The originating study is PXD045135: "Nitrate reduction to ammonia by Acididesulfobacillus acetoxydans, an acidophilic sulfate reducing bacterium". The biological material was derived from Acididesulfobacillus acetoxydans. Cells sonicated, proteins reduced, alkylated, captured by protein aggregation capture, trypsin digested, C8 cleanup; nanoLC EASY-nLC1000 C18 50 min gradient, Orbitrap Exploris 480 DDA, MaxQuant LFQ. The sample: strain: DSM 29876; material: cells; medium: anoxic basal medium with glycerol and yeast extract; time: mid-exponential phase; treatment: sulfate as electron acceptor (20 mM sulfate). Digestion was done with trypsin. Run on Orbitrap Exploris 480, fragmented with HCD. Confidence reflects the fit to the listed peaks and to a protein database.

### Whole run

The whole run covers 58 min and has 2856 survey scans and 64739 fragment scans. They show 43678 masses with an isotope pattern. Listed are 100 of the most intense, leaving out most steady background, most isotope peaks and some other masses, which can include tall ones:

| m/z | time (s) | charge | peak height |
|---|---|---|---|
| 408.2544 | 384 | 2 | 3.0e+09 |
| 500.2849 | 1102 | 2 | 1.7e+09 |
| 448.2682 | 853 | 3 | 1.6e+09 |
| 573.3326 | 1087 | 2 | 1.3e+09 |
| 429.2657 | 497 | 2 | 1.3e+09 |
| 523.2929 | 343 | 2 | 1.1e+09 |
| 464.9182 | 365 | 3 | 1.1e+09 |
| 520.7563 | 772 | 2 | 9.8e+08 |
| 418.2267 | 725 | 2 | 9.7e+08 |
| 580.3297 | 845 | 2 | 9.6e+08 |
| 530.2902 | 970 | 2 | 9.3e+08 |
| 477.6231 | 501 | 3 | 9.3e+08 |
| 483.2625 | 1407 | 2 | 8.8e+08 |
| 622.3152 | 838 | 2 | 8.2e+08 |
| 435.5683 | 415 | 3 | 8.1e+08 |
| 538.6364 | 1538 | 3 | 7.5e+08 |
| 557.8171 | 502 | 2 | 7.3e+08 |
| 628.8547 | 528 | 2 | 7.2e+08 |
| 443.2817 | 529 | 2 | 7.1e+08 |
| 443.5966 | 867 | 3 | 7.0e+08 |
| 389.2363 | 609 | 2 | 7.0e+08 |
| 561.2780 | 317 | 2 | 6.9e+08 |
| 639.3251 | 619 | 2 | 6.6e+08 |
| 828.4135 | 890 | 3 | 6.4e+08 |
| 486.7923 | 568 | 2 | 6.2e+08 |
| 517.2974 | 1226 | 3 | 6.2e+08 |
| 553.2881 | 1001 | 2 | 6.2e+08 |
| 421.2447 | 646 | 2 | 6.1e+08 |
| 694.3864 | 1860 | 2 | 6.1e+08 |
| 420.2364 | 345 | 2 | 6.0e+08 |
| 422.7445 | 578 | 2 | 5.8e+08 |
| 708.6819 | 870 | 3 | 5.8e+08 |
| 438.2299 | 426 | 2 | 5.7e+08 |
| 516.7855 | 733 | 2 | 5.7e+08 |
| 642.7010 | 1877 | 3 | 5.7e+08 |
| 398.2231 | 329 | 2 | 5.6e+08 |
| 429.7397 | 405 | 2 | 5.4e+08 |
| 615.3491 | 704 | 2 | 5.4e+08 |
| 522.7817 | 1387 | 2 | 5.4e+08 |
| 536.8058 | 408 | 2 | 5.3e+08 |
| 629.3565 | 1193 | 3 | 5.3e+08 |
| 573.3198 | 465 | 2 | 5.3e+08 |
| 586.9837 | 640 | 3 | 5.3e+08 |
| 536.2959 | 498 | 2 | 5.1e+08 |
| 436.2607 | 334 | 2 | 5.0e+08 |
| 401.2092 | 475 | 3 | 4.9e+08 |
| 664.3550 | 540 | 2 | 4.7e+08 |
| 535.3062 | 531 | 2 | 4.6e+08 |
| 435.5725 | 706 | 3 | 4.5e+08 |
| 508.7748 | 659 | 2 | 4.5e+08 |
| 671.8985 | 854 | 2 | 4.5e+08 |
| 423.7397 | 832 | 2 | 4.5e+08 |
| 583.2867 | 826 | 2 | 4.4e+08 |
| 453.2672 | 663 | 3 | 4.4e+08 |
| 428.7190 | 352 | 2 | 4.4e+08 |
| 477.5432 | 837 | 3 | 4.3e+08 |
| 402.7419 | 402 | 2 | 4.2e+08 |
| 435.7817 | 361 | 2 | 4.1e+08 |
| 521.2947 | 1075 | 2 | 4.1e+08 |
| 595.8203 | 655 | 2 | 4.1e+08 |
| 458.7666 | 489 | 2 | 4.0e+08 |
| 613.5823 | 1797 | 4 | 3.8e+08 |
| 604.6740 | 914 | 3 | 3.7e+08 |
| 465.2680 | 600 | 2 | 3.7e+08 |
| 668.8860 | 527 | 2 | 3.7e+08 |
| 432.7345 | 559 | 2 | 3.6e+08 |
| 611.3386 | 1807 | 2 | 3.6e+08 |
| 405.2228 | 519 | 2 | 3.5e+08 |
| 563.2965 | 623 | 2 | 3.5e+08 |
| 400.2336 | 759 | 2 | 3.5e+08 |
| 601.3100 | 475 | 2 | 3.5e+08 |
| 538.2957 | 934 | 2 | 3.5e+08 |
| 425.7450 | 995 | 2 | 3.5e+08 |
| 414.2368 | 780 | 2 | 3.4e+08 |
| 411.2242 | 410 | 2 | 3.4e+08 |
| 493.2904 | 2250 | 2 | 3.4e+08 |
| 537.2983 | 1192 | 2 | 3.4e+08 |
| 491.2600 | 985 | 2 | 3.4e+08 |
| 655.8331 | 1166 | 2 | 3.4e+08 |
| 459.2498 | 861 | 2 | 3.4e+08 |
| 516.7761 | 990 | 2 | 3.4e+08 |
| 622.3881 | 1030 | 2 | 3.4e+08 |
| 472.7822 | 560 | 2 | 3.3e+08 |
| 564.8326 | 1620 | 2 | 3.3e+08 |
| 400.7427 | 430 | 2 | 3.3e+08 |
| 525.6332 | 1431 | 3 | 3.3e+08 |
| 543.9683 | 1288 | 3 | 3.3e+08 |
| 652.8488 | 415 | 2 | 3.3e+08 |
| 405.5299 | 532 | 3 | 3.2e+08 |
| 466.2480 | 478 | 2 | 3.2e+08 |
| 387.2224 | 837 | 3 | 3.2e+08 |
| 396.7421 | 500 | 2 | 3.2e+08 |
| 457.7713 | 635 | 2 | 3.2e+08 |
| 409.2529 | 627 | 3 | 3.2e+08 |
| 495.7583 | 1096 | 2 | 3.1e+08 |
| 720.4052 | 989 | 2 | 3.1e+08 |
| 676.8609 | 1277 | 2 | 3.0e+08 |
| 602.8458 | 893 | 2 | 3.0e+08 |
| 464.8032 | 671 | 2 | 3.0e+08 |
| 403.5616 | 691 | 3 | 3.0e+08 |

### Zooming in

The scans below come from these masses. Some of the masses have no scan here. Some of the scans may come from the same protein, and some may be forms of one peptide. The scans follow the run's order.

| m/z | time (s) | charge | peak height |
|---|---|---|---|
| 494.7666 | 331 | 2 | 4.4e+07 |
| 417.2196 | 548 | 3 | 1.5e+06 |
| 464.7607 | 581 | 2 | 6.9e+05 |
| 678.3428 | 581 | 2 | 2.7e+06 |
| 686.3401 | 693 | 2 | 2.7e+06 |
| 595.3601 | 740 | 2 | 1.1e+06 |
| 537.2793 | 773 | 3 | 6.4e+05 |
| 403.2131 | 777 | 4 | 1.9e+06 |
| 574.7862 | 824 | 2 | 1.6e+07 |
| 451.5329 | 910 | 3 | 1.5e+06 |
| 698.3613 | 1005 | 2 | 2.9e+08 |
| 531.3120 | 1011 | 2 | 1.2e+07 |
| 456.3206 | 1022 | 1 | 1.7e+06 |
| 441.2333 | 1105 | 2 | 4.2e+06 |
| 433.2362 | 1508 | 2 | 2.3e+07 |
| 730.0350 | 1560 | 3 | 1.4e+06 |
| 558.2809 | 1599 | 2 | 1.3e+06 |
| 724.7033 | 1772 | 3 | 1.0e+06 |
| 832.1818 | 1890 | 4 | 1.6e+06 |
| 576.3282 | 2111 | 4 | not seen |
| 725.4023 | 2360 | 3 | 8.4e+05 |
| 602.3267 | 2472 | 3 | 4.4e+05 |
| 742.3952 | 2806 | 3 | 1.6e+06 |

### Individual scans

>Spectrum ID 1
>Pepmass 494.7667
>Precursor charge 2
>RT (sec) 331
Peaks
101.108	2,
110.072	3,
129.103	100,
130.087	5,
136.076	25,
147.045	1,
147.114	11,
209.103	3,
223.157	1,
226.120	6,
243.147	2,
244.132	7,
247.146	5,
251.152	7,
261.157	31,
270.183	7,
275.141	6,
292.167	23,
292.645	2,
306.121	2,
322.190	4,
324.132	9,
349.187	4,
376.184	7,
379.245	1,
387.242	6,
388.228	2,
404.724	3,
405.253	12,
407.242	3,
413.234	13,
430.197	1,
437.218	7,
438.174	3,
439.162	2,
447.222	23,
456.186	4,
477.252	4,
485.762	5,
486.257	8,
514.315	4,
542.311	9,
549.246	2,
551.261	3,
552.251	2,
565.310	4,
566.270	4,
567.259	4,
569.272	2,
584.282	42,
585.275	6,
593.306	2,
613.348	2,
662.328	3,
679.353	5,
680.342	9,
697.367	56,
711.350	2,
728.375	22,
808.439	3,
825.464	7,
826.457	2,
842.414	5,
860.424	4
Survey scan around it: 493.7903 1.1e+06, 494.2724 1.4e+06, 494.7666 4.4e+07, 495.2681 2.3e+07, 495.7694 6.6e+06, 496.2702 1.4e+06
Interpretation: YKIHADNK (99%)
Marked peaks:
m/z 101.108: imm(K)
m/z 110.072: imm(H)
m/z 129.103: y1-H2O+
m/z 130.087: y1-NH3+
m/z 136.076: imm(Y)
m/z 147.114: y1+
m/z 209.103: HA internal
m/z 223.157: IH-CO internal
m/z 243.147: y2-H2O+
m/z 244.132: y2-NH3+
m/z 251.152: IH internal
m/z 261.157: y2+
m/z 275.141: b2-NH3+
m/z 292.167: b2+
m/z 292.645: y5++
m/z 322.190: IHA internal
m/z 324.132: HAD internal
m/z 349.187: y6++
m/z 376.184: y3+
m/z 379.245: KIH internal
m/z 387.242: b3-H2O+
m/z 388.228: b3-NH3+
m/z 404.724: y7-NH3++
m/z 405.253: b3+
m/z 413.234: y7++
m/z 430.197: y4-NH3+
m/z 437.218: IHAD internal
m/z 438.174: HADN internal
m/z 447.222: y4+
m/z 485.762: parent-H2O++
m/z 486.257: parent-NH3++
m/z 514.315: a4+
m/z 542.311: b4+
m/z 566.270: y5-H2O+
m/z 567.259: y5-NH3+
m/z 584.282: y5+
m/z 613.348: b5+
m/z 679.353: y6-H2O+
m/z 680.342: y6-NH3+
m/z 697.367: y6+
m/z 711.350: b6-NH3+
m/z 728.375: b6+
m/z 808.439: y7-NH3+
m/z 825.464: y7+
m/z 842.414: b7+

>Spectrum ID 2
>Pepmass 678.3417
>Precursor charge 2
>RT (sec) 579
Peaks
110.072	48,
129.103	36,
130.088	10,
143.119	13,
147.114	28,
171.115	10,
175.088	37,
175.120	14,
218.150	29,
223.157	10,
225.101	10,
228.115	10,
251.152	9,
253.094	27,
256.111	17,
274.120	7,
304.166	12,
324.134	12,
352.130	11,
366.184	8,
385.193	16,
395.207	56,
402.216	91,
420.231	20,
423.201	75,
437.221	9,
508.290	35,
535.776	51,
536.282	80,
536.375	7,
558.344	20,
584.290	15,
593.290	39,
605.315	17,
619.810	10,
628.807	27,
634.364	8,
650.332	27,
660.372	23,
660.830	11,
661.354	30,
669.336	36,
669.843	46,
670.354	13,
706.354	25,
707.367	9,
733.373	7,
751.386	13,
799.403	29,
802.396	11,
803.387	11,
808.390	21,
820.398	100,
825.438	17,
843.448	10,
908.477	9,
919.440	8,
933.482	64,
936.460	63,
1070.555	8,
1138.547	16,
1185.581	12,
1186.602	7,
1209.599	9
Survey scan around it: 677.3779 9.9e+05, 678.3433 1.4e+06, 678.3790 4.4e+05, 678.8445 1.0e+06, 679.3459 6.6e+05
Interpretation: VADHINTGQW(+15.99)AK (90%)
Marked peaks:
m/z 110.072: imm(H)
m/z 129.103: y1-H2O+
m/z 130.088: y1-NH3+
m/z 143.119: a2+
m/z 147.114: y1+
m/z 171.115: b2+
m/z 218.150: y2+
m/z 223.157: HI-CO internal
m/z 225.101: DH-CO internal
m/z 251.152: HI internal
m/z 253.094: DH internal
m/z 274.120: W(+15.99)A internal
m/z 324.134: ADH internal
m/z 395.207: a4+
m/z 402.216: y3-H2O+
m/z 420.231: y3+
m/z 423.201: b4+
m/z 437.221: ADHI internal
m/z 508.290: a5+
m/z 535.776: y9++
m/z 536.282: b5+
m/z 584.290: y10-H2O++
m/z 593.290: y10++
m/z 605.315: y5+
m/z 619.810: y11-H2O++
m/z 628.807: y11++
m/z 650.332: b6+
m/z 669.336: parent-H2O++
m/z 669.843: parent-NH3++
m/z 706.354: y6+
m/z 733.373: b7-H2O+
m/z 751.386: b7+
m/z 802.396: y7-H2O+
m/z 803.387: y7-NH3+
m/z 808.390: b8+
m/z 820.398: y7+
m/z 919.440: b9-NH3+
m/z 933.482: y8+
m/z 936.460: b9+
m/z 1070.555: y9+
m/z 1138.547: b10+
m/z 1185.581: y10+

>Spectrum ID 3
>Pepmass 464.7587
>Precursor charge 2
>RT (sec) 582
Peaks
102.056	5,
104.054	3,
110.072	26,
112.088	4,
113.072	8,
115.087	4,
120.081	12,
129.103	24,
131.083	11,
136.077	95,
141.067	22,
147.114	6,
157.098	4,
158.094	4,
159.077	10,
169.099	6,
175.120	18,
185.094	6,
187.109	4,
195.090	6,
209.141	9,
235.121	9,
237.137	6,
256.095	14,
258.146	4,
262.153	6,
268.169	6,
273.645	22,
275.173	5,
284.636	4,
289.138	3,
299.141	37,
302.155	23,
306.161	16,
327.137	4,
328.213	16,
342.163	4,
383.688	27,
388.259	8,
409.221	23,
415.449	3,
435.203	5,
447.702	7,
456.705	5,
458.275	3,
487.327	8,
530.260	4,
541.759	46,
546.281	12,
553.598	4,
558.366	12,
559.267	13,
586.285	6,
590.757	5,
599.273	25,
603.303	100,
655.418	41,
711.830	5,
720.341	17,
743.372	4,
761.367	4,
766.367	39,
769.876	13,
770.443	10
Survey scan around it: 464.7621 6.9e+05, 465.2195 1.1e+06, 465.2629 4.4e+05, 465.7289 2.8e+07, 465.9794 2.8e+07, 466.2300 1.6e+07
Interpretation: GTDPAVLQK (99%)
Marked peaks:
m/z 129.103: y1-H2O+
m/z 131.083: a2+
m/z 141.067: b2-H2O+
m/z 147.114: y1+
m/z 159.077: b2+
m/z 256.095: b3-H2O+
m/z 258.146: y2-NH3+
m/z 275.173: y2+
m/z 328.213: y6++
m/z 388.259: y3+
m/z 487.327: y4+
m/z 558.366: y5+
m/z 655.418: y6+
m/z 770.443: y7+
Likely co-fragmented peptide: YYGHFSR, 2+, precursor 465.22. Ions: y1+ 175.120, y2+ 262.153, b2+ 327.137, y3+ 409.221, y4+ 546.281, y5+ 603.303, y6+ 766.367

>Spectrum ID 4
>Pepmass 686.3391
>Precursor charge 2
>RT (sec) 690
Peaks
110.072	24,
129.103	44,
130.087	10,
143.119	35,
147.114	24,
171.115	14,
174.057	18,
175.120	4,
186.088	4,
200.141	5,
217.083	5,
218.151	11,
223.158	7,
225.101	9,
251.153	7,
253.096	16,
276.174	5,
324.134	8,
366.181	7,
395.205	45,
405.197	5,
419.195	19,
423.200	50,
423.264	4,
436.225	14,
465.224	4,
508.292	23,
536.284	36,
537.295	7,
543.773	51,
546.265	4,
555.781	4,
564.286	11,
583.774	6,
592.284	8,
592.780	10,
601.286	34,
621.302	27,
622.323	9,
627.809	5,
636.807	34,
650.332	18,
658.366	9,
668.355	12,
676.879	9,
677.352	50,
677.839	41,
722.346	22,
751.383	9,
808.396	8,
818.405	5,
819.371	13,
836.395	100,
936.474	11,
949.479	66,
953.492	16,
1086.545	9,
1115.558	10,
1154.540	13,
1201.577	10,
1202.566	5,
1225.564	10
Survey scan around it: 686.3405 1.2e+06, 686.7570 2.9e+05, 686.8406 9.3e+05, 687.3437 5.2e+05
Compared with scan 2, this peptide measures about 15.99 Da heavier. Recurring here: scan 2's b4+, b5+, b6+, b7+, b8+, b9+, y1+ and y2+. Moved by the same mass: that scan's b10+ to 1154.540, y3+ to 436.225, y5+ to 621.302, y6+ to 722.346, y7+ to 836.395.
Interpretation: VADHINTGQW(+31.99)AK (90%)
Marked peaks:
m/z 110.072: imm(H)
m/z 129.103: y1-H2O+
m/z 130.087: y1-NH3+
m/z 143.119: a2+
m/z 147.114: y1+
m/z 171.115: b2+
m/z 186.088: GQ internal
m/z 200.141: y2-H2O+
m/z 218.151: y2+
m/z 223.158: HI-CO internal
m/z 225.101: DH-CO internal
m/z 251.153: HI internal
m/z 253.096: DH internal
m/z 324.134: ADH internal
m/z 366.181: DHI internal
m/z 395.205: a4+
m/z 405.197: b4-H2O+
m/z 419.195: y3-NH3+
m/z 423.200: b4+
m/z 436.225: y3+
m/z 508.292: a5+
m/z 536.284: b5+
m/z 543.773: y9++
m/z 564.286: y4+
m/z 592.284: y10-H2O++
m/z 592.780: y10-NH3++
m/z 601.286: y10++
m/z 621.302: y5+
m/z 627.809: y11-H2O++
m/z 636.807: y11++
m/z 650.332: b6+
m/z 677.839: parent-NH3++
m/z 722.346: y6+
m/z 751.383: b7+
m/z 808.396: b8+
m/z 819.371: y7-NH3+
m/z 836.395: y7+
m/z 936.474: b9+
m/z 949.479: y8+
m/z 1086.545: y9+
m/z 1154.540: b10+
m/z 1201.577: y10+
m/z 1225.564: b11+

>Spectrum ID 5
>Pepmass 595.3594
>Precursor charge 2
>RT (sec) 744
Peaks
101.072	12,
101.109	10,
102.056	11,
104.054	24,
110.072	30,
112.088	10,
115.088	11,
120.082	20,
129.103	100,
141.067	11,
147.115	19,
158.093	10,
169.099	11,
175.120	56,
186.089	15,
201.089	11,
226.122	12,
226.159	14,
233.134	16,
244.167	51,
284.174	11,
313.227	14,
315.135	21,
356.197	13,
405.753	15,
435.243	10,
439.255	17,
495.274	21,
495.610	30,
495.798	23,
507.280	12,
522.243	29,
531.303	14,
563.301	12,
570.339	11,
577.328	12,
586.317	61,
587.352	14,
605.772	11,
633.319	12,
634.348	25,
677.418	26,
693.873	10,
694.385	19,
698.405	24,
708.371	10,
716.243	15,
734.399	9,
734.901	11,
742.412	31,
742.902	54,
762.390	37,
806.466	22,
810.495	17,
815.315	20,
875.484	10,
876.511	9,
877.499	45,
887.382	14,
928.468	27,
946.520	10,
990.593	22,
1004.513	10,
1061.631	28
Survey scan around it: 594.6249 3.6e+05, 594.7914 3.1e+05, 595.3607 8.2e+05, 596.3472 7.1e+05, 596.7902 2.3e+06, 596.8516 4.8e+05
Interpretation: KAIAEGKLFGR (99%)
Marked peaks:
m/z 101.109: a1+
m/z 102.056: imm(E)
m/z 112.088: imm(R-NH3)
m/z 120.082: imm(F)
m/z 158.093: y1-NH3+
m/z 175.120: y1+
m/z 313.227: b3+
m/z 439.255: y8++
m/z 495.798: y9++
m/z 531.303: y10++
m/z 570.339: b6+
m/z 677.418: y6+
m/z 806.466: y7+
m/z 877.499: y8+
m/z 990.593: y9+
m/z 1061.631: y10+

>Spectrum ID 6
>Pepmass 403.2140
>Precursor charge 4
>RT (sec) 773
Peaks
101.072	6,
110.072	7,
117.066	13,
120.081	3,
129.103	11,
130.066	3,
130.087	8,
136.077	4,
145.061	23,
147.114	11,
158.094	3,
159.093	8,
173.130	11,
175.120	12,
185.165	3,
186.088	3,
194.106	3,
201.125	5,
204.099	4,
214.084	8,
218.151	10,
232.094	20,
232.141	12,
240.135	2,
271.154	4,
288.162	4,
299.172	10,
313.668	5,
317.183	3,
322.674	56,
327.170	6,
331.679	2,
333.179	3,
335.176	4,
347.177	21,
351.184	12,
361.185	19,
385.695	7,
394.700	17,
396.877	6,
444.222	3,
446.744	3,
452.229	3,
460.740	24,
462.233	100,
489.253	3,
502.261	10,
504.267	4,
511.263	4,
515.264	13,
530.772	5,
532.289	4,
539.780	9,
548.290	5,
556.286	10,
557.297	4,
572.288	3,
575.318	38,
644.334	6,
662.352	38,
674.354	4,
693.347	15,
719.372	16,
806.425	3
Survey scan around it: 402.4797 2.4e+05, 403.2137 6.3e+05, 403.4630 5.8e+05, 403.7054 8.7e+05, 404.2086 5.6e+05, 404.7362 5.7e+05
Interpretation: NRVADHINTGQWAK (99%)
Marked peaks:
m/z 101.072: imm(Q)
m/z 110.072: imm(H)
m/z 129.103: y1-H2O+
m/z 130.087: y1-NH3+
m/z 136.077: b2++
m/z 147.114: y1+
m/z 159.093: imm(W)
m/z 194.106: y3-NH3++
m/z 201.125: y2-NH3+
m/z 218.151: y2+
m/z 271.154: b2+
m/z 347.177: b6++
m/z 452.229: b8-NH3++
m/z 460.740: b8++
m/z 502.261: b9-H2O++
m/z 511.263: b9++
m/z 515.264: y4-NH3+
m/z 530.772: b10-H2O++
m/z 532.289: y4+
m/z 539.780: b10++
m/z 556.286: b5+
m/z 572.288: y5-NH3+
m/z 693.347: b6+
m/z 806.425: b7+

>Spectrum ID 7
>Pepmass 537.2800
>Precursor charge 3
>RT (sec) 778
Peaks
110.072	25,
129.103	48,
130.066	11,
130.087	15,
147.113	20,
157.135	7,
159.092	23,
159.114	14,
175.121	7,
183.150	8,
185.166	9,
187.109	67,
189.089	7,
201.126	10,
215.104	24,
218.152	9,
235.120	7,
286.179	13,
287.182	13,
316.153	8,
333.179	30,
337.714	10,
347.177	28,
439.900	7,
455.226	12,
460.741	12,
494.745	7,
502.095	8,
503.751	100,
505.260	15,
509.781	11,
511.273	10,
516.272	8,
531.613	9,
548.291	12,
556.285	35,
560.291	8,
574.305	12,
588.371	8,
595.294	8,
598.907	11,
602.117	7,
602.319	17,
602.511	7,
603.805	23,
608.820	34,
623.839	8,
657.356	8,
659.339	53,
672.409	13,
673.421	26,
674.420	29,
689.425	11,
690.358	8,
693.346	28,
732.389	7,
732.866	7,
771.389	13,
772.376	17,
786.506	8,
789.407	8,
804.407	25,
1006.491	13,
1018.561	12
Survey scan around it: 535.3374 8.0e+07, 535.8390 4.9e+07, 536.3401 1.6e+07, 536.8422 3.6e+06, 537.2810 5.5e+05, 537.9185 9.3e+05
The same neutral mass as scan 6, in a different charge state and at about the same time. Shared peaks include scan 6's b5+, b6+, b6++, b8++, y1+ and y2+.
Interpretation: NRVADHINTGQWAK (99%)
Marked peaks:
m/z 110.072: imm(H)
m/z 129.103: y1-H2O+
m/z 130.087: y1-NH3+
m/z 147.113: y1+
m/z 159.092: imm(W)
m/z 201.126: y2-NH3+
m/z 218.152: y2+
m/z 347.177: b6++
m/z 460.741: b8++
m/z 556.285: b5+
m/z 595.294: b11-NH3++
m/z 603.805: b11++
m/z 690.358: y6+
m/z 693.346: b6+
m/z 789.407: b7-NH3+
m/z 804.407: y7+

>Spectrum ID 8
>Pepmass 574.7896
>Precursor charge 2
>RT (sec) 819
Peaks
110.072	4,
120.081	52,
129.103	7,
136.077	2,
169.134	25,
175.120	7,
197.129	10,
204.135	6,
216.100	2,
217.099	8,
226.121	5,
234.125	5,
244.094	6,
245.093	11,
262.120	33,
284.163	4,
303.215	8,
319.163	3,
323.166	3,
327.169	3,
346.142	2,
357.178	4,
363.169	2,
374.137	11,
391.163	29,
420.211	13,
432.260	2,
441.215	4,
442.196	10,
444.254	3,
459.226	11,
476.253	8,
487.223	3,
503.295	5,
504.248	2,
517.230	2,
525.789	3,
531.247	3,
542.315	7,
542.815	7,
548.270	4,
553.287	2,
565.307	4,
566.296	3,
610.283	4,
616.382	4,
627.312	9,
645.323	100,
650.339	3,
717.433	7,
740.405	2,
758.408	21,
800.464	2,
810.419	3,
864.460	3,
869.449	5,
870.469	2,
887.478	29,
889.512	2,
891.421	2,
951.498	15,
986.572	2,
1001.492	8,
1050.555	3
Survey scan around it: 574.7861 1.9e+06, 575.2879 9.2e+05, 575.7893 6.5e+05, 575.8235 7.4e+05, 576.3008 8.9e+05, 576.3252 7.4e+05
Interpretation: FNELPQTDGK (99%)
Marked peaks:
m/z 120.081: imm(F)
m/z 129.103: y1-H2O+
m/z 204.135: y2+
m/z 216.100: NE-CO internal
m/z 226.121: PQ internal
m/z 234.125: a2+
m/z 244.094: NE internal
m/z 245.093: b2-NH3+
m/z 262.120: b2+
m/z 319.163: y3+
m/z 323.166: y6++
m/z 327.169: PQT internal
m/z 357.178: NEL internal
m/z 363.169: a3+
m/z 374.137: b3-NH3+
m/z 391.163: b3+
m/z 420.211: y4+
m/z 442.196: PQTD internal
m/z 476.253: a4+
m/z 487.223: b4-NH3+
m/z 504.248: b4+
m/z 531.247: y5-NH3+
m/z 548.270: y5+
m/z 627.312: y6-H2O+
m/z 645.323: y6+
m/z 758.408: y7+
m/z 869.449: y8-H2O+
m/z 1001.492: y9+

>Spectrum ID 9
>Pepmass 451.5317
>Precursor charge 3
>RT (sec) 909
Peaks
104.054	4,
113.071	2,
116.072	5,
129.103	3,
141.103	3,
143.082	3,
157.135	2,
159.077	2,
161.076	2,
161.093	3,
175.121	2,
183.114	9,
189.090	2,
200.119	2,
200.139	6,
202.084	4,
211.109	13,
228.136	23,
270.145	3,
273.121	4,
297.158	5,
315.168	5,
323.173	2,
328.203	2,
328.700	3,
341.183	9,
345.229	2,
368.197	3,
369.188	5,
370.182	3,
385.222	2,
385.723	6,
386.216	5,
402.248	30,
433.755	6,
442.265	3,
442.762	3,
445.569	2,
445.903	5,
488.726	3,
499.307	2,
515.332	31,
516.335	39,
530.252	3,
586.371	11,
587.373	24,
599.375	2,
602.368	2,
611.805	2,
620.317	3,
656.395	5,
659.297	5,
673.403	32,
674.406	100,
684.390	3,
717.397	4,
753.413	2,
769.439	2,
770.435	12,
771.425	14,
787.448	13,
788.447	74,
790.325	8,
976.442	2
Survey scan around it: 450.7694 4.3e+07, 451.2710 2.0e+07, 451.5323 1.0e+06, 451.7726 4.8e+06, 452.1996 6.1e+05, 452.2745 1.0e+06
Interpretation: STGMSVMEMSHR (90%)
Marked peaks:
m/z 104.054: imm(M)
m/z 161.093: a2+
m/z 175.121: y1+
m/z 189.090: b2+
m/z 488.726: y8++
m/z 530.252: y4+
m/z 659.297: y5+
m/z 790.325: y6+
m/z 976.442: y8+
Likely co-fragmented peptide: INSALGLRG, 2+, precursor 450.77. Ions: b2+ 228.136, b3+ 315.168, y3+ 345.229, y4+ 402.248, y5+ 515.332, y6+ 586.371, y7+ 673.403, y8+ 787.448

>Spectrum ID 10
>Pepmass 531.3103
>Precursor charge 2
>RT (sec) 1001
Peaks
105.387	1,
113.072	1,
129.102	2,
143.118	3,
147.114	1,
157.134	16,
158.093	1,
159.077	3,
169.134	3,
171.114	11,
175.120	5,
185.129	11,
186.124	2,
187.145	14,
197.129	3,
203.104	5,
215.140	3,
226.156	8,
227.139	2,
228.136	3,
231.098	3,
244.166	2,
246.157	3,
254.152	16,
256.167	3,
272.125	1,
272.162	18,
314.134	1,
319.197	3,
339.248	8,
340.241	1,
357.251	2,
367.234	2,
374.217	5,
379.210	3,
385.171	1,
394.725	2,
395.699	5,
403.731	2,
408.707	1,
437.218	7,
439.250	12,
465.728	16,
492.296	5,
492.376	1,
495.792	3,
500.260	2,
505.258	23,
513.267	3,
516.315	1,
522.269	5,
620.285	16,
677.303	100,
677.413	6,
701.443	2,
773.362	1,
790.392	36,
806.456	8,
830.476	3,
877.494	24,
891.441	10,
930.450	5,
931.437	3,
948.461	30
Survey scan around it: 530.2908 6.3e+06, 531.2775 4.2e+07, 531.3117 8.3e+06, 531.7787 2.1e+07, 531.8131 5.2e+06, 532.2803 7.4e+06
Relative to scan 5, this peptide measures about 128.10 Da lighter. Shared peaks include that scan's y1+, y6+, y7+, y8+, y8++ and y9++. Moved by the same mass: scan 5's b3+ to 185.129 (b2+ here).
Interpretation: AIAEGKLFGR (99%)
Marked peaks:
m/z 157.134: a2+
m/z 158.093: y1-NH3+
m/z 175.120: y1+
m/z 185.129: b2+
m/z 256.167: b3+
m/z 379.210: y3+
m/z 394.725: y7-H2O++
m/z 403.731: y7++
m/z 439.250: y8++
m/z 492.296: y4+
m/z 495.792: y9++
m/z 677.413: y6+
m/z 806.456: y7+
m/z 830.476: b8+
m/z 877.494: y8+
Likely co-fragmented peptide: LGTLGDMQAR, 2+, precursor 531.28. Ions: b2+ 171.114, y2+ 246.157, b3+ 272.162, y3+ 374.217, y4+ 505.258, y5+ 620.285, y6+ 677.303, y7+ 790.392, y8+ 891.441, y9+ 948.461

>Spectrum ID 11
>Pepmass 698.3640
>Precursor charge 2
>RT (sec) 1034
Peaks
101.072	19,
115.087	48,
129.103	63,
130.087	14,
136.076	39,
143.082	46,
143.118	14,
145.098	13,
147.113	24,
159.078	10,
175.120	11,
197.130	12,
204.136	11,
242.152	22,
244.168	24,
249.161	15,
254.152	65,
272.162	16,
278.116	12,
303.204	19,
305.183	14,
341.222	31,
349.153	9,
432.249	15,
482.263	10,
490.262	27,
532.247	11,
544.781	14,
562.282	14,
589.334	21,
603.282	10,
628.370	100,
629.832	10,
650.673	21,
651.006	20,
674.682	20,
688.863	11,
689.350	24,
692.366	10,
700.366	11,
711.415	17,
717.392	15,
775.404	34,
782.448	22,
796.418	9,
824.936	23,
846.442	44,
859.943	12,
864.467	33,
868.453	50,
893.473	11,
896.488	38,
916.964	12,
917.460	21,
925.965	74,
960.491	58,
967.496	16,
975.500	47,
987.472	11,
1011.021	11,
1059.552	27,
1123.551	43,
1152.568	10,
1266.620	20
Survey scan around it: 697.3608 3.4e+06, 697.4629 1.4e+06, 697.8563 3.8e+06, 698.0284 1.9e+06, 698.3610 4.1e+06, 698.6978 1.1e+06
Interpretation: ASIYNAM(+15.99)PVEGVK with an M+1 precursor (90%)
Marked peaks:
m/z 129.103: y1-H2O+
m/z 130.087: y1-NH3+
m/z 136.076: imm(Y)
m/z 147.113: y1+
m/z 159.078: b2+
m/z 244.168: a3+
m/z 254.152: b3-H2O+
m/z 272.162: b3+
m/z 303.204: y3+
m/z 349.153: YNA internal
m/z 432.249: y4+
m/z 482.263: PVEGV internal
m/z 532.247: b5-NH3+
m/z 562.282: y10++
m/z 603.282: b6-NH3+
m/z 628.370: y6+
m/z 689.350: parent-NH3++
m/z 775.404: y7+
m/z 782.448: y8-CH4SO+
m/z 846.442: y8+
m/z 896.488: y9-CH4SO+
m/z 960.491: y9+
m/z 1059.552: y10-CH4SO+
m/z 1123.551: y10+

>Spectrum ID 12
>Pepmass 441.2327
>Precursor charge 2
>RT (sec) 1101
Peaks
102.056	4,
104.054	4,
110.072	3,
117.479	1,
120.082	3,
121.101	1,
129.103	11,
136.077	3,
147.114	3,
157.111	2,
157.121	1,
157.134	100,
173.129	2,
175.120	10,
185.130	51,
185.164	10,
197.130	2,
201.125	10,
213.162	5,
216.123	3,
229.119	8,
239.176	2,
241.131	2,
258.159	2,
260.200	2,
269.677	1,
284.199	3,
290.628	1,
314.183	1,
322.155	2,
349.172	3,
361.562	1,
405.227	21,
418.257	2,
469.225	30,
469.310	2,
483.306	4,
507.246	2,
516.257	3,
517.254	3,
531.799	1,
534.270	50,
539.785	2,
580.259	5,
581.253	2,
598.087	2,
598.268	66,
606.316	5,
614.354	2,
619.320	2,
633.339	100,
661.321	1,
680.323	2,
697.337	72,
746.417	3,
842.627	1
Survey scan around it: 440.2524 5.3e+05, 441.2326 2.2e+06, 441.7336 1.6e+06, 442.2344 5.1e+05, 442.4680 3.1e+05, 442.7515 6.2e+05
Interpretation: ALVEFM(+15.99)R (98%)
Marked peaks:
m/z 102.056: imm(E)
m/z 104.054: imm(M)
m/z 120.082: imm(F)
m/z 157.111: y1-H2O+
m/z 157.134: a2+
m/z 175.120: y1+
m/z 185.130: b2+
m/z 185.164: LV-CO internal
m/z 201.125: VE-CO internal
m/z 213.162: LV internal
m/z 229.119: VE internal
m/z 258.159: y2-CH4SO+
m/z 284.199: b3+
m/z 322.155: y2+
m/z 349.172: y5++
m/z 405.227: y3-CH4SO+
m/z 469.225: y3+
m/z 534.270: y4-CH4SO+
m/z 580.259: y4-H2O+
m/z 598.268: y4+
m/z 633.339: y5-CH4SO+
m/z 697.337: y5+

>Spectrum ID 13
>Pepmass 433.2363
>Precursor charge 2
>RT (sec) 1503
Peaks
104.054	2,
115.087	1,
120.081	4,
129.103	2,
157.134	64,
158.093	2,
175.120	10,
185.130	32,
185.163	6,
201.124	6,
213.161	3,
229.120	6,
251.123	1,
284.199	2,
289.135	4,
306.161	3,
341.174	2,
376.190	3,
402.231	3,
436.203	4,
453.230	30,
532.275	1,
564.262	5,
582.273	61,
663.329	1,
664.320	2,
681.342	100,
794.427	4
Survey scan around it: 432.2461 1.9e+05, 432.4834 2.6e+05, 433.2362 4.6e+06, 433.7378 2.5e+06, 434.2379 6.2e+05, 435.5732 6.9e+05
Relative to scan 12, this peptide measures about 15.99 Da lighter. The peaks in common include scan 12's b2+, b3+ and y1+. Shifted by that mass, divided by the ion's charge: scan 12's y2+ to 306.161, y3+ to 453.230, y4+ to 582.273, y5+ to 681.342, y5++ to 341.174.
Interpretation: ALVEFMR (99%)
Marked peaks:
m/z 104.054: imm(M)
m/z 120.081: imm(F)
m/z 157.134: a2+
m/z 158.093: y1-NH3+
m/z 175.120: y1+
m/z 185.130: b2+
m/z 201.124: VE-CO internal
m/z 213.161: LV internal
m/z 229.120: VE internal
m/z 284.199: b3+
m/z 289.135: y2-NH3+
m/z 306.161: y2+
m/z 341.174: y5++
m/z 376.190: VEF internal
m/z 436.203: y3-NH3+
m/z 453.230: y3+
m/z 564.262: y4-H2O+
m/z 582.273: y4+
m/z 663.329: y5-H2O+
m/z 664.320: y5-NH3+
m/z 681.342: y5+
m/z 794.427: y6+

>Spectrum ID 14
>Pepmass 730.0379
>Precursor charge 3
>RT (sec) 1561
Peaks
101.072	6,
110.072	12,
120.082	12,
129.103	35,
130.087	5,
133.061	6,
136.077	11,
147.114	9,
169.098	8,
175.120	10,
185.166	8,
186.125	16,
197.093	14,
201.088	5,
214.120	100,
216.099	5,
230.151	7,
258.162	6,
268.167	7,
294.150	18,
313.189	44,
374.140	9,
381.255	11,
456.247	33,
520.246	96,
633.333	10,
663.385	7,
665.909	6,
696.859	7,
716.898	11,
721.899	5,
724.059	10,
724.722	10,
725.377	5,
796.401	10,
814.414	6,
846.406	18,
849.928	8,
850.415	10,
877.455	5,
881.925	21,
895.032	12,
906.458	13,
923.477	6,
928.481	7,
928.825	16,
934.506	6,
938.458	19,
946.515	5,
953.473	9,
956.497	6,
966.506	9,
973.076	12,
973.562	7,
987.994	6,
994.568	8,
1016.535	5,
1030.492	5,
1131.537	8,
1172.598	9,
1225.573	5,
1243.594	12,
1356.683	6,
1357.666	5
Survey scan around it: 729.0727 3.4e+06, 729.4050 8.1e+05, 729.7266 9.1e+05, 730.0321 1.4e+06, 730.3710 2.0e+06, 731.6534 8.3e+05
Interpretation: VNVIATSEDKTFSYIPEM(+15.99)K (99%)
Marked peaks:
m/z 120.082: imm(F)
m/z 129.103: y1-H2O+
m/z 130.087: y1-NH3+
m/z 136.077: imm(Y)
m/z 147.114: y1+
m/z 186.125: a2+
m/z 197.093: b2-NH3+
m/z 214.120: b2+
m/z 230.151: y2-CH4SO+
m/z 294.150: y2+
m/z 313.189: b3+
m/z 374.140: PEM(+15.99) internal
m/z 456.247: y4-CH4SO+
m/z 520.246: y4+
m/z 633.333: y5+
m/z 696.859: b13++
m/z 796.401: y6+
m/z 846.406: y14++
m/z 881.925: y15++
m/z 906.458: y16-CH4SO++
m/z 938.458: y16++
m/z 966.506: y8-CH4SO+
m/z 987.994: y17++
m/z 1030.492: y8+
m/z 1131.537: y9+

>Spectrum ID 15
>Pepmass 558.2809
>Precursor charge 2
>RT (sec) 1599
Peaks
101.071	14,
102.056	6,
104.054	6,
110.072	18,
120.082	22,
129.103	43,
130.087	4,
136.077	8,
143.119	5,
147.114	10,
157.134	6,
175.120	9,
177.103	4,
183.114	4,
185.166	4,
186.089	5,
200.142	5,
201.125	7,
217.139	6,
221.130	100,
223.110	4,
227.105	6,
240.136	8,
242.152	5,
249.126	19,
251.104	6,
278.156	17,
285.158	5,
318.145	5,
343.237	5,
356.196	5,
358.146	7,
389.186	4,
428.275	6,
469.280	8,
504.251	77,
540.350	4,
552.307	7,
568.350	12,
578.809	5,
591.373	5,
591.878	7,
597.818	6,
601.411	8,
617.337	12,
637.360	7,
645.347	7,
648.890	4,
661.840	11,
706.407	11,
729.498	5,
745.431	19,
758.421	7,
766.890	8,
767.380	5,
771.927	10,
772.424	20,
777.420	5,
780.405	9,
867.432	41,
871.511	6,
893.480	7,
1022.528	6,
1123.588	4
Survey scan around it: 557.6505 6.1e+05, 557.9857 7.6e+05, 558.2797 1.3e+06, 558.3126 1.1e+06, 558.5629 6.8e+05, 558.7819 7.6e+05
Interpretation: TFSYIPEMK (99%)
Marked peaks:
m/z 102.056: imm(E)
m/z 104.054: imm(M)
m/z 120.082: imm(F)
m/z 129.103: y1-H2O+
m/z 130.087: y1-NH3+
m/z 136.077: imm(Y)
m/z 147.114: y1+
m/z 221.130: a2+
m/z 223.110: SY-CO internal
m/z 227.105: PE internal
m/z 249.126: b2+
m/z 251.104: SY internal
m/z 278.156: y2+
m/z 318.145: b3-H2O+
m/z 358.146: PEM internal
m/z 389.186: y3-H2O+
m/z 504.251: y4+
m/z 617.337: y5+
m/z 780.405: y6+
m/z 867.432: y7+
Likely co-fragmented peptide: LAGGVAVIQVGAATETEMKEKK, 4+, precursor 558.31. Ions: b3+ 242.152, b6+ 469.280, b7+ 568.350, y7+ 893.480, y8+ 1022.528

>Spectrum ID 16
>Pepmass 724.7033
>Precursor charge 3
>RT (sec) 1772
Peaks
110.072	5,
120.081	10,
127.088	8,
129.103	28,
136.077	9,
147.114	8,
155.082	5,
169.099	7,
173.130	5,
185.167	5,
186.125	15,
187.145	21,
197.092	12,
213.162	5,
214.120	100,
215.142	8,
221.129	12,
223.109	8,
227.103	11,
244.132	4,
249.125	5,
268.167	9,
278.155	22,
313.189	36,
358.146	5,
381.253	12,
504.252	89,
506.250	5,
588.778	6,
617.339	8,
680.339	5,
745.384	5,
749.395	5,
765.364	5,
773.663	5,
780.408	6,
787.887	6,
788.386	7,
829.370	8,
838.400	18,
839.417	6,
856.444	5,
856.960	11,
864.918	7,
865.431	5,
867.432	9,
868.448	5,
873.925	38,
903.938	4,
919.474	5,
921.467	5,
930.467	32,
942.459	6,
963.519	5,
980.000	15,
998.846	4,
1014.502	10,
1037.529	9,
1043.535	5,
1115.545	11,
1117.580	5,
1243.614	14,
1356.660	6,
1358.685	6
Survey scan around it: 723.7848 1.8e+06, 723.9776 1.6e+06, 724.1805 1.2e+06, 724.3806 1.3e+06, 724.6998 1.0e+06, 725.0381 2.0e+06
Relative to scan 14, the neutral mass is about 16.00 Da lighter. Recurring here: that scan's b2+, b3+ and y1+. Moved by the same mass: that scan's y2+ to 278.155, y4+ to 504.252, y5+ to 617.339, y6+ to 780.408, y8+ to 1014.502.
Interpretation: VNVIATSEDKTFSYIPEMK (99%)
Marked peaks:
m/z 120.081: imm(F)
m/z 129.103: y1-H2O+
m/z 136.077: imm(Y)
m/z 147.114: y1+
m/z 185.167: VI-CO internal
m/z 186.125: a2+
m/z 197.092: b2-NH3+
m/z 213.162: VI internal
m/z 214.120: b2+
m/z 221.129: TF-CO internal
m/z 227.103: PE internal
m/z 244.132: DK internal
m/z 249.125: TF internal
m/z 278.155: y2+
m/z 313.189: b3+
m/z 358.146: PEM internal
m/z 504.252: y4+
m/z 617.339: y5+
m/z 780.408: y6+
m/z 787.887: y13++
m/z 788.386: y13++ isotope
m/z 838.400: y14++
m/z 864.918: y15-H2O++
m/z 867.432: y7+
m/z 873.925: y15++
m/z 921.467: y16-H2O++
m/z 930.467: y16++
m/z 980.000: y17++
m/z 1014.502: y8+
m/z 1115.545: y9+
m/z 1358.685: y11+

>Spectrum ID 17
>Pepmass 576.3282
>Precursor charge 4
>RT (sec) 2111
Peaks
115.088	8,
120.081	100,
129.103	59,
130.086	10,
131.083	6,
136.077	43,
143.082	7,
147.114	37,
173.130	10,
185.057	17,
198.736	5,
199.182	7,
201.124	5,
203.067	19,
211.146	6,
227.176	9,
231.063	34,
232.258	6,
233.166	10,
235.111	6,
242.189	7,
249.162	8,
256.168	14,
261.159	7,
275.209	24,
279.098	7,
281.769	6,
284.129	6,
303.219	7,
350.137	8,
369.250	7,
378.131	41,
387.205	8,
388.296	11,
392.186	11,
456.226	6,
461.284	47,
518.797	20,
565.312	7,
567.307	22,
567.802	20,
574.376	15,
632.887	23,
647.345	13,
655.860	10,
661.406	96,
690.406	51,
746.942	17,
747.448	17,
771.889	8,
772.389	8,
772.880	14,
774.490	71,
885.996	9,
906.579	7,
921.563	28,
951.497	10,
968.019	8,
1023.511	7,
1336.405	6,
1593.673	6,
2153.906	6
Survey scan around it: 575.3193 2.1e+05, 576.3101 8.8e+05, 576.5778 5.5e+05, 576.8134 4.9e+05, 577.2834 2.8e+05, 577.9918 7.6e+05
Interpretation: AALLYDYLDGSTLFKGTVVKK (99%)
Marked peaks:
m/z 115.088: a2+
m/z 120.081: imm(F)
m/z 129.103: y1-H2O+
m/z 130.086: y1-NH3+
m/z 136.077: imm(Y)
m/z 143.082: b2+
m/z 147.114: y1+
m/z 211.146: y6+++
m/z 256.168: b3+
m/z 275.209: y2+
m/z 369.250: b4+
m/z 392.186: LYD internal
m/z 632.887: y12++
m/z 647.345: b6+
m/z 690.406: y13++
m/z 746.942: y14++
m/z 747.448: y14++ isotope
m/z 885.996: y16++
m/z 906.579: y8+
Likely co-fragmented peptide: DDFLSWLKK, 2+, precursor 576.31. Ions: b2+ 231.063, b3+ 378.131, y3+ 388.296, y4+ 574.376, y5+ 661.406, y6+ 774.490, y7+ 921.563

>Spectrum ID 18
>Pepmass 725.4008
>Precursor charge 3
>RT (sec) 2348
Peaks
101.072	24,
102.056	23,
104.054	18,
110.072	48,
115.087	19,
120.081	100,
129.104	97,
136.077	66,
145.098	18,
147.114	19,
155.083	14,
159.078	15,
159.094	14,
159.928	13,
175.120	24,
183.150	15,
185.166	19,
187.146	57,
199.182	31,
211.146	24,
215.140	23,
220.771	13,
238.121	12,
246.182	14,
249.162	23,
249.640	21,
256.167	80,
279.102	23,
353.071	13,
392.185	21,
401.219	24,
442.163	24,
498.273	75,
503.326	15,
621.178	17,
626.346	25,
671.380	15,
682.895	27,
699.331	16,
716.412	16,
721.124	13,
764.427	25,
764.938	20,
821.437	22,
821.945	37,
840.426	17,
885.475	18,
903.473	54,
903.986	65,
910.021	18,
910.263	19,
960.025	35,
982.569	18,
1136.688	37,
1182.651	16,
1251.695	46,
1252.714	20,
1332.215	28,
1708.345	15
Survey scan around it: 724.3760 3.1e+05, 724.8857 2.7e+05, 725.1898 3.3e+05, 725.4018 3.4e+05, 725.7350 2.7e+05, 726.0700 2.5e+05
Compared with scan 17, the neutral mass is about 128.10 Da lighter. The peaks in common include that scan's b3+ and y1+. Shifted by that mass, divided by the ion's charge: that scan's y13++ to 626.346 (y12++ here), y14++ to 682.895 (y13++ here), y16++ to 821.945 (y15++ here).
Interpretation: AALLYDYLDGSTLFKGTVVK (99%)
Marked peaks:
m/z 115.087: a2+
m/z 120.081: imm(F)
m/z 129.104: y1-H2O+
m/z 136.077: imm(Y)
m/z 147.114: y1+
m/z 215.140: y4-NH3++
m/z 246.182: y2+
m/z 256.167: b3+
m/z 392.185: LYD internal
m/z 442.163: YDY internal
m/z 503.326: y5+
m/z 626.346: y12++
m/z 682.895: y13++
m/z 764.427: y14++
m/z 821.945: y15++
m/z 903.473: y16++
m/z 960.025: y17++
m/z 1136.688: y11+
m/z 1251.695: y12+

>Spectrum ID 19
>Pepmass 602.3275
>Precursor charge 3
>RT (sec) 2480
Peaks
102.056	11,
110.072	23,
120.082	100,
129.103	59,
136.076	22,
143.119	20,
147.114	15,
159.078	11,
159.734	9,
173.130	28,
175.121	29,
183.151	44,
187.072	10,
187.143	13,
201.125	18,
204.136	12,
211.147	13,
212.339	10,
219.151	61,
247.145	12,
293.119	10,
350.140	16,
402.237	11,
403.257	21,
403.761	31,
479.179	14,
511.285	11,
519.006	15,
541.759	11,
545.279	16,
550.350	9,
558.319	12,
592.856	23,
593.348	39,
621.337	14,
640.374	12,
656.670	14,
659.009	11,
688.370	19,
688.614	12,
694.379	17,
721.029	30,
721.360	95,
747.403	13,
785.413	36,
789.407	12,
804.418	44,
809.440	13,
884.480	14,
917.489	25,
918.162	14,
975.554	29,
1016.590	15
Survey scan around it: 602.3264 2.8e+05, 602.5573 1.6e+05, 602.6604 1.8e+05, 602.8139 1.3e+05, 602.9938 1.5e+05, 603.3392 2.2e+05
Interpretation: SLMNVPFVIGSAELEAK (90%)
Marked peaks:
m/z 102.056: imm(E)
m/z 120.082: imm(F)
m/z 129.103: y1-H2O+
m/z 147.114: y1+
m/z 173.130: a2+
m/z 201.125: b2+
m/z 545.279: b5+
m/z 747.403: y7+
m/z 789.407: b7+
m/z 804.418: y8+
m/z 917.489: y9+

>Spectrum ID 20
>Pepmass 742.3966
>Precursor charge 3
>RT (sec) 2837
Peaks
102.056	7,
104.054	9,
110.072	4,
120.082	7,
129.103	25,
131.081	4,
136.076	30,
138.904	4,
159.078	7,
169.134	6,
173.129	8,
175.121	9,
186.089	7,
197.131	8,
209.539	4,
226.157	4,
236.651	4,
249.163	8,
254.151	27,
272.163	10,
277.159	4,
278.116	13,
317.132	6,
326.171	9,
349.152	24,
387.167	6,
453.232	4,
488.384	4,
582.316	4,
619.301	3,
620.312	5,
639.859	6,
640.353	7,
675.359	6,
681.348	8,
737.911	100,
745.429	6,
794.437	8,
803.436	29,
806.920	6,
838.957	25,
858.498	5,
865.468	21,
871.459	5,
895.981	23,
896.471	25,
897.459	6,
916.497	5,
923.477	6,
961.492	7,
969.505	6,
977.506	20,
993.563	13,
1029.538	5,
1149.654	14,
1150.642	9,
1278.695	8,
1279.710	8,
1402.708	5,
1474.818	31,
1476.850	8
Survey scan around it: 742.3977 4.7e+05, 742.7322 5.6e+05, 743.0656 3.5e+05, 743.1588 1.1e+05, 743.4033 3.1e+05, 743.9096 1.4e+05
Compared with scan 13, this peptide measures about 1359.71 Da heavier. Recurring here: scan 13's y1+, y3+, y5+ and y6+.
Interpretation: ASIYNAMPVEGVKALVEFMR (99%)
Marked peaks:
m/z 102.056: imm(E)
m/z 104.054: imm(M)
m/z 120.082: imm(F)
m/z 131.081: a2+
m/z 136.076: imm(Y)
m/z 159.078: b2+
m/z 169.134: PV-CO internal
m/z 175.121: y1+
m/z 186.089: NA internal
m/z 197.131: PV internal
m/z 249.163: IY-CO internal
m/z 254.151: b3-H2O+
m/z 272.163: b3+
m/z 277.159: IY internal
m/z 278.116: YN internal
m/z 317.132: NAM internal
m/z 349.152: YNA internal
m/z 453.232: y3+
m/z 620.312: b6+
m/z 639.859: y11++
m/z 681.348: y5+
m/z 737.911: y13++
m/z 794.437: y6+
m/z 803.436: y14++
m/z 838.957: y15++
m/z 865.468: y7+
m/z 895.981: y16++
m/z 977.506: y17++
m/z 993.563: y8+
m/z 1149.654: y10+
m/z 1278.695: y11+
m/z 1474.818: y13+

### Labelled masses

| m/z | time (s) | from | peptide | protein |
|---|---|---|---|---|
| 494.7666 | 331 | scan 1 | YKIHADNK | serC |
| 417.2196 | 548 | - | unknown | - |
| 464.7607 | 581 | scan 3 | GTDPAVLQK | Flagellar motor switch protein FliG (A0A8S0Y0A7) |
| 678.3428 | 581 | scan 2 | VADHINTGQW(+15.99)AK | serC |
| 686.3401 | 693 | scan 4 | VADHINTGQW(+31.99)AK | serC |
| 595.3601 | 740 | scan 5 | KAIAEGKLFGR | serC |
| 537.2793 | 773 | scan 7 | NRVADHINTGQWAK | serC |
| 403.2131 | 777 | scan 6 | NRVADHINTGQWAK | serC |
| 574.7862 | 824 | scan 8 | FNELPQTDGK | serC |
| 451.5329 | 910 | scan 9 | STGMSVMEMSHR | serC |
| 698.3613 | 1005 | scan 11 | ASIYNAM(+15.99)PVEGVK with an M+1 precursor | serC |
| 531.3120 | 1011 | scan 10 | AIAEGKLFGR | serC |
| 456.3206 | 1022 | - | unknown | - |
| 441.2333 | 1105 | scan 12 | ALVEFM(+15.99)R | serC |
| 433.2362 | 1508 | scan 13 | ALVEFMR | serC |
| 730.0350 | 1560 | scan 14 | VNVIATSEDKTFSYIPEM(+15.99)K | serC |
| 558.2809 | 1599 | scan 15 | TFSYIPEMK | serC |
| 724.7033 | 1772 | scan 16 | VNVIATSEDKTFSYIPEMK | serC |
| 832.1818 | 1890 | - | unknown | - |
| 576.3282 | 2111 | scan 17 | AALLYDYLDGSTLFKGTVVKK | serC |
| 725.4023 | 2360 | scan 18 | AALLYDYLDGSTLFKGTVVK | serC |
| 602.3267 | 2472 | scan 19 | SLMNVPFVIGSAELEAK | serC |
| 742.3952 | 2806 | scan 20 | ASIYNAMPVEGVKALVEFMR | serC |

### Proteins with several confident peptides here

- Scans 1, 2, 4, 5, 6, 7, 8, 9, 10, 11, 12, 13, 14, 15, 16, 17, 18, 19 and 20: 15 peptides of Phosphoserine aminotransferase (serC, A0A8S0XUR1). These scans cover residues 28-39, 87-130, 154-163, 223-230, 268-288, 291-307 and 331-350 of its 359 residues.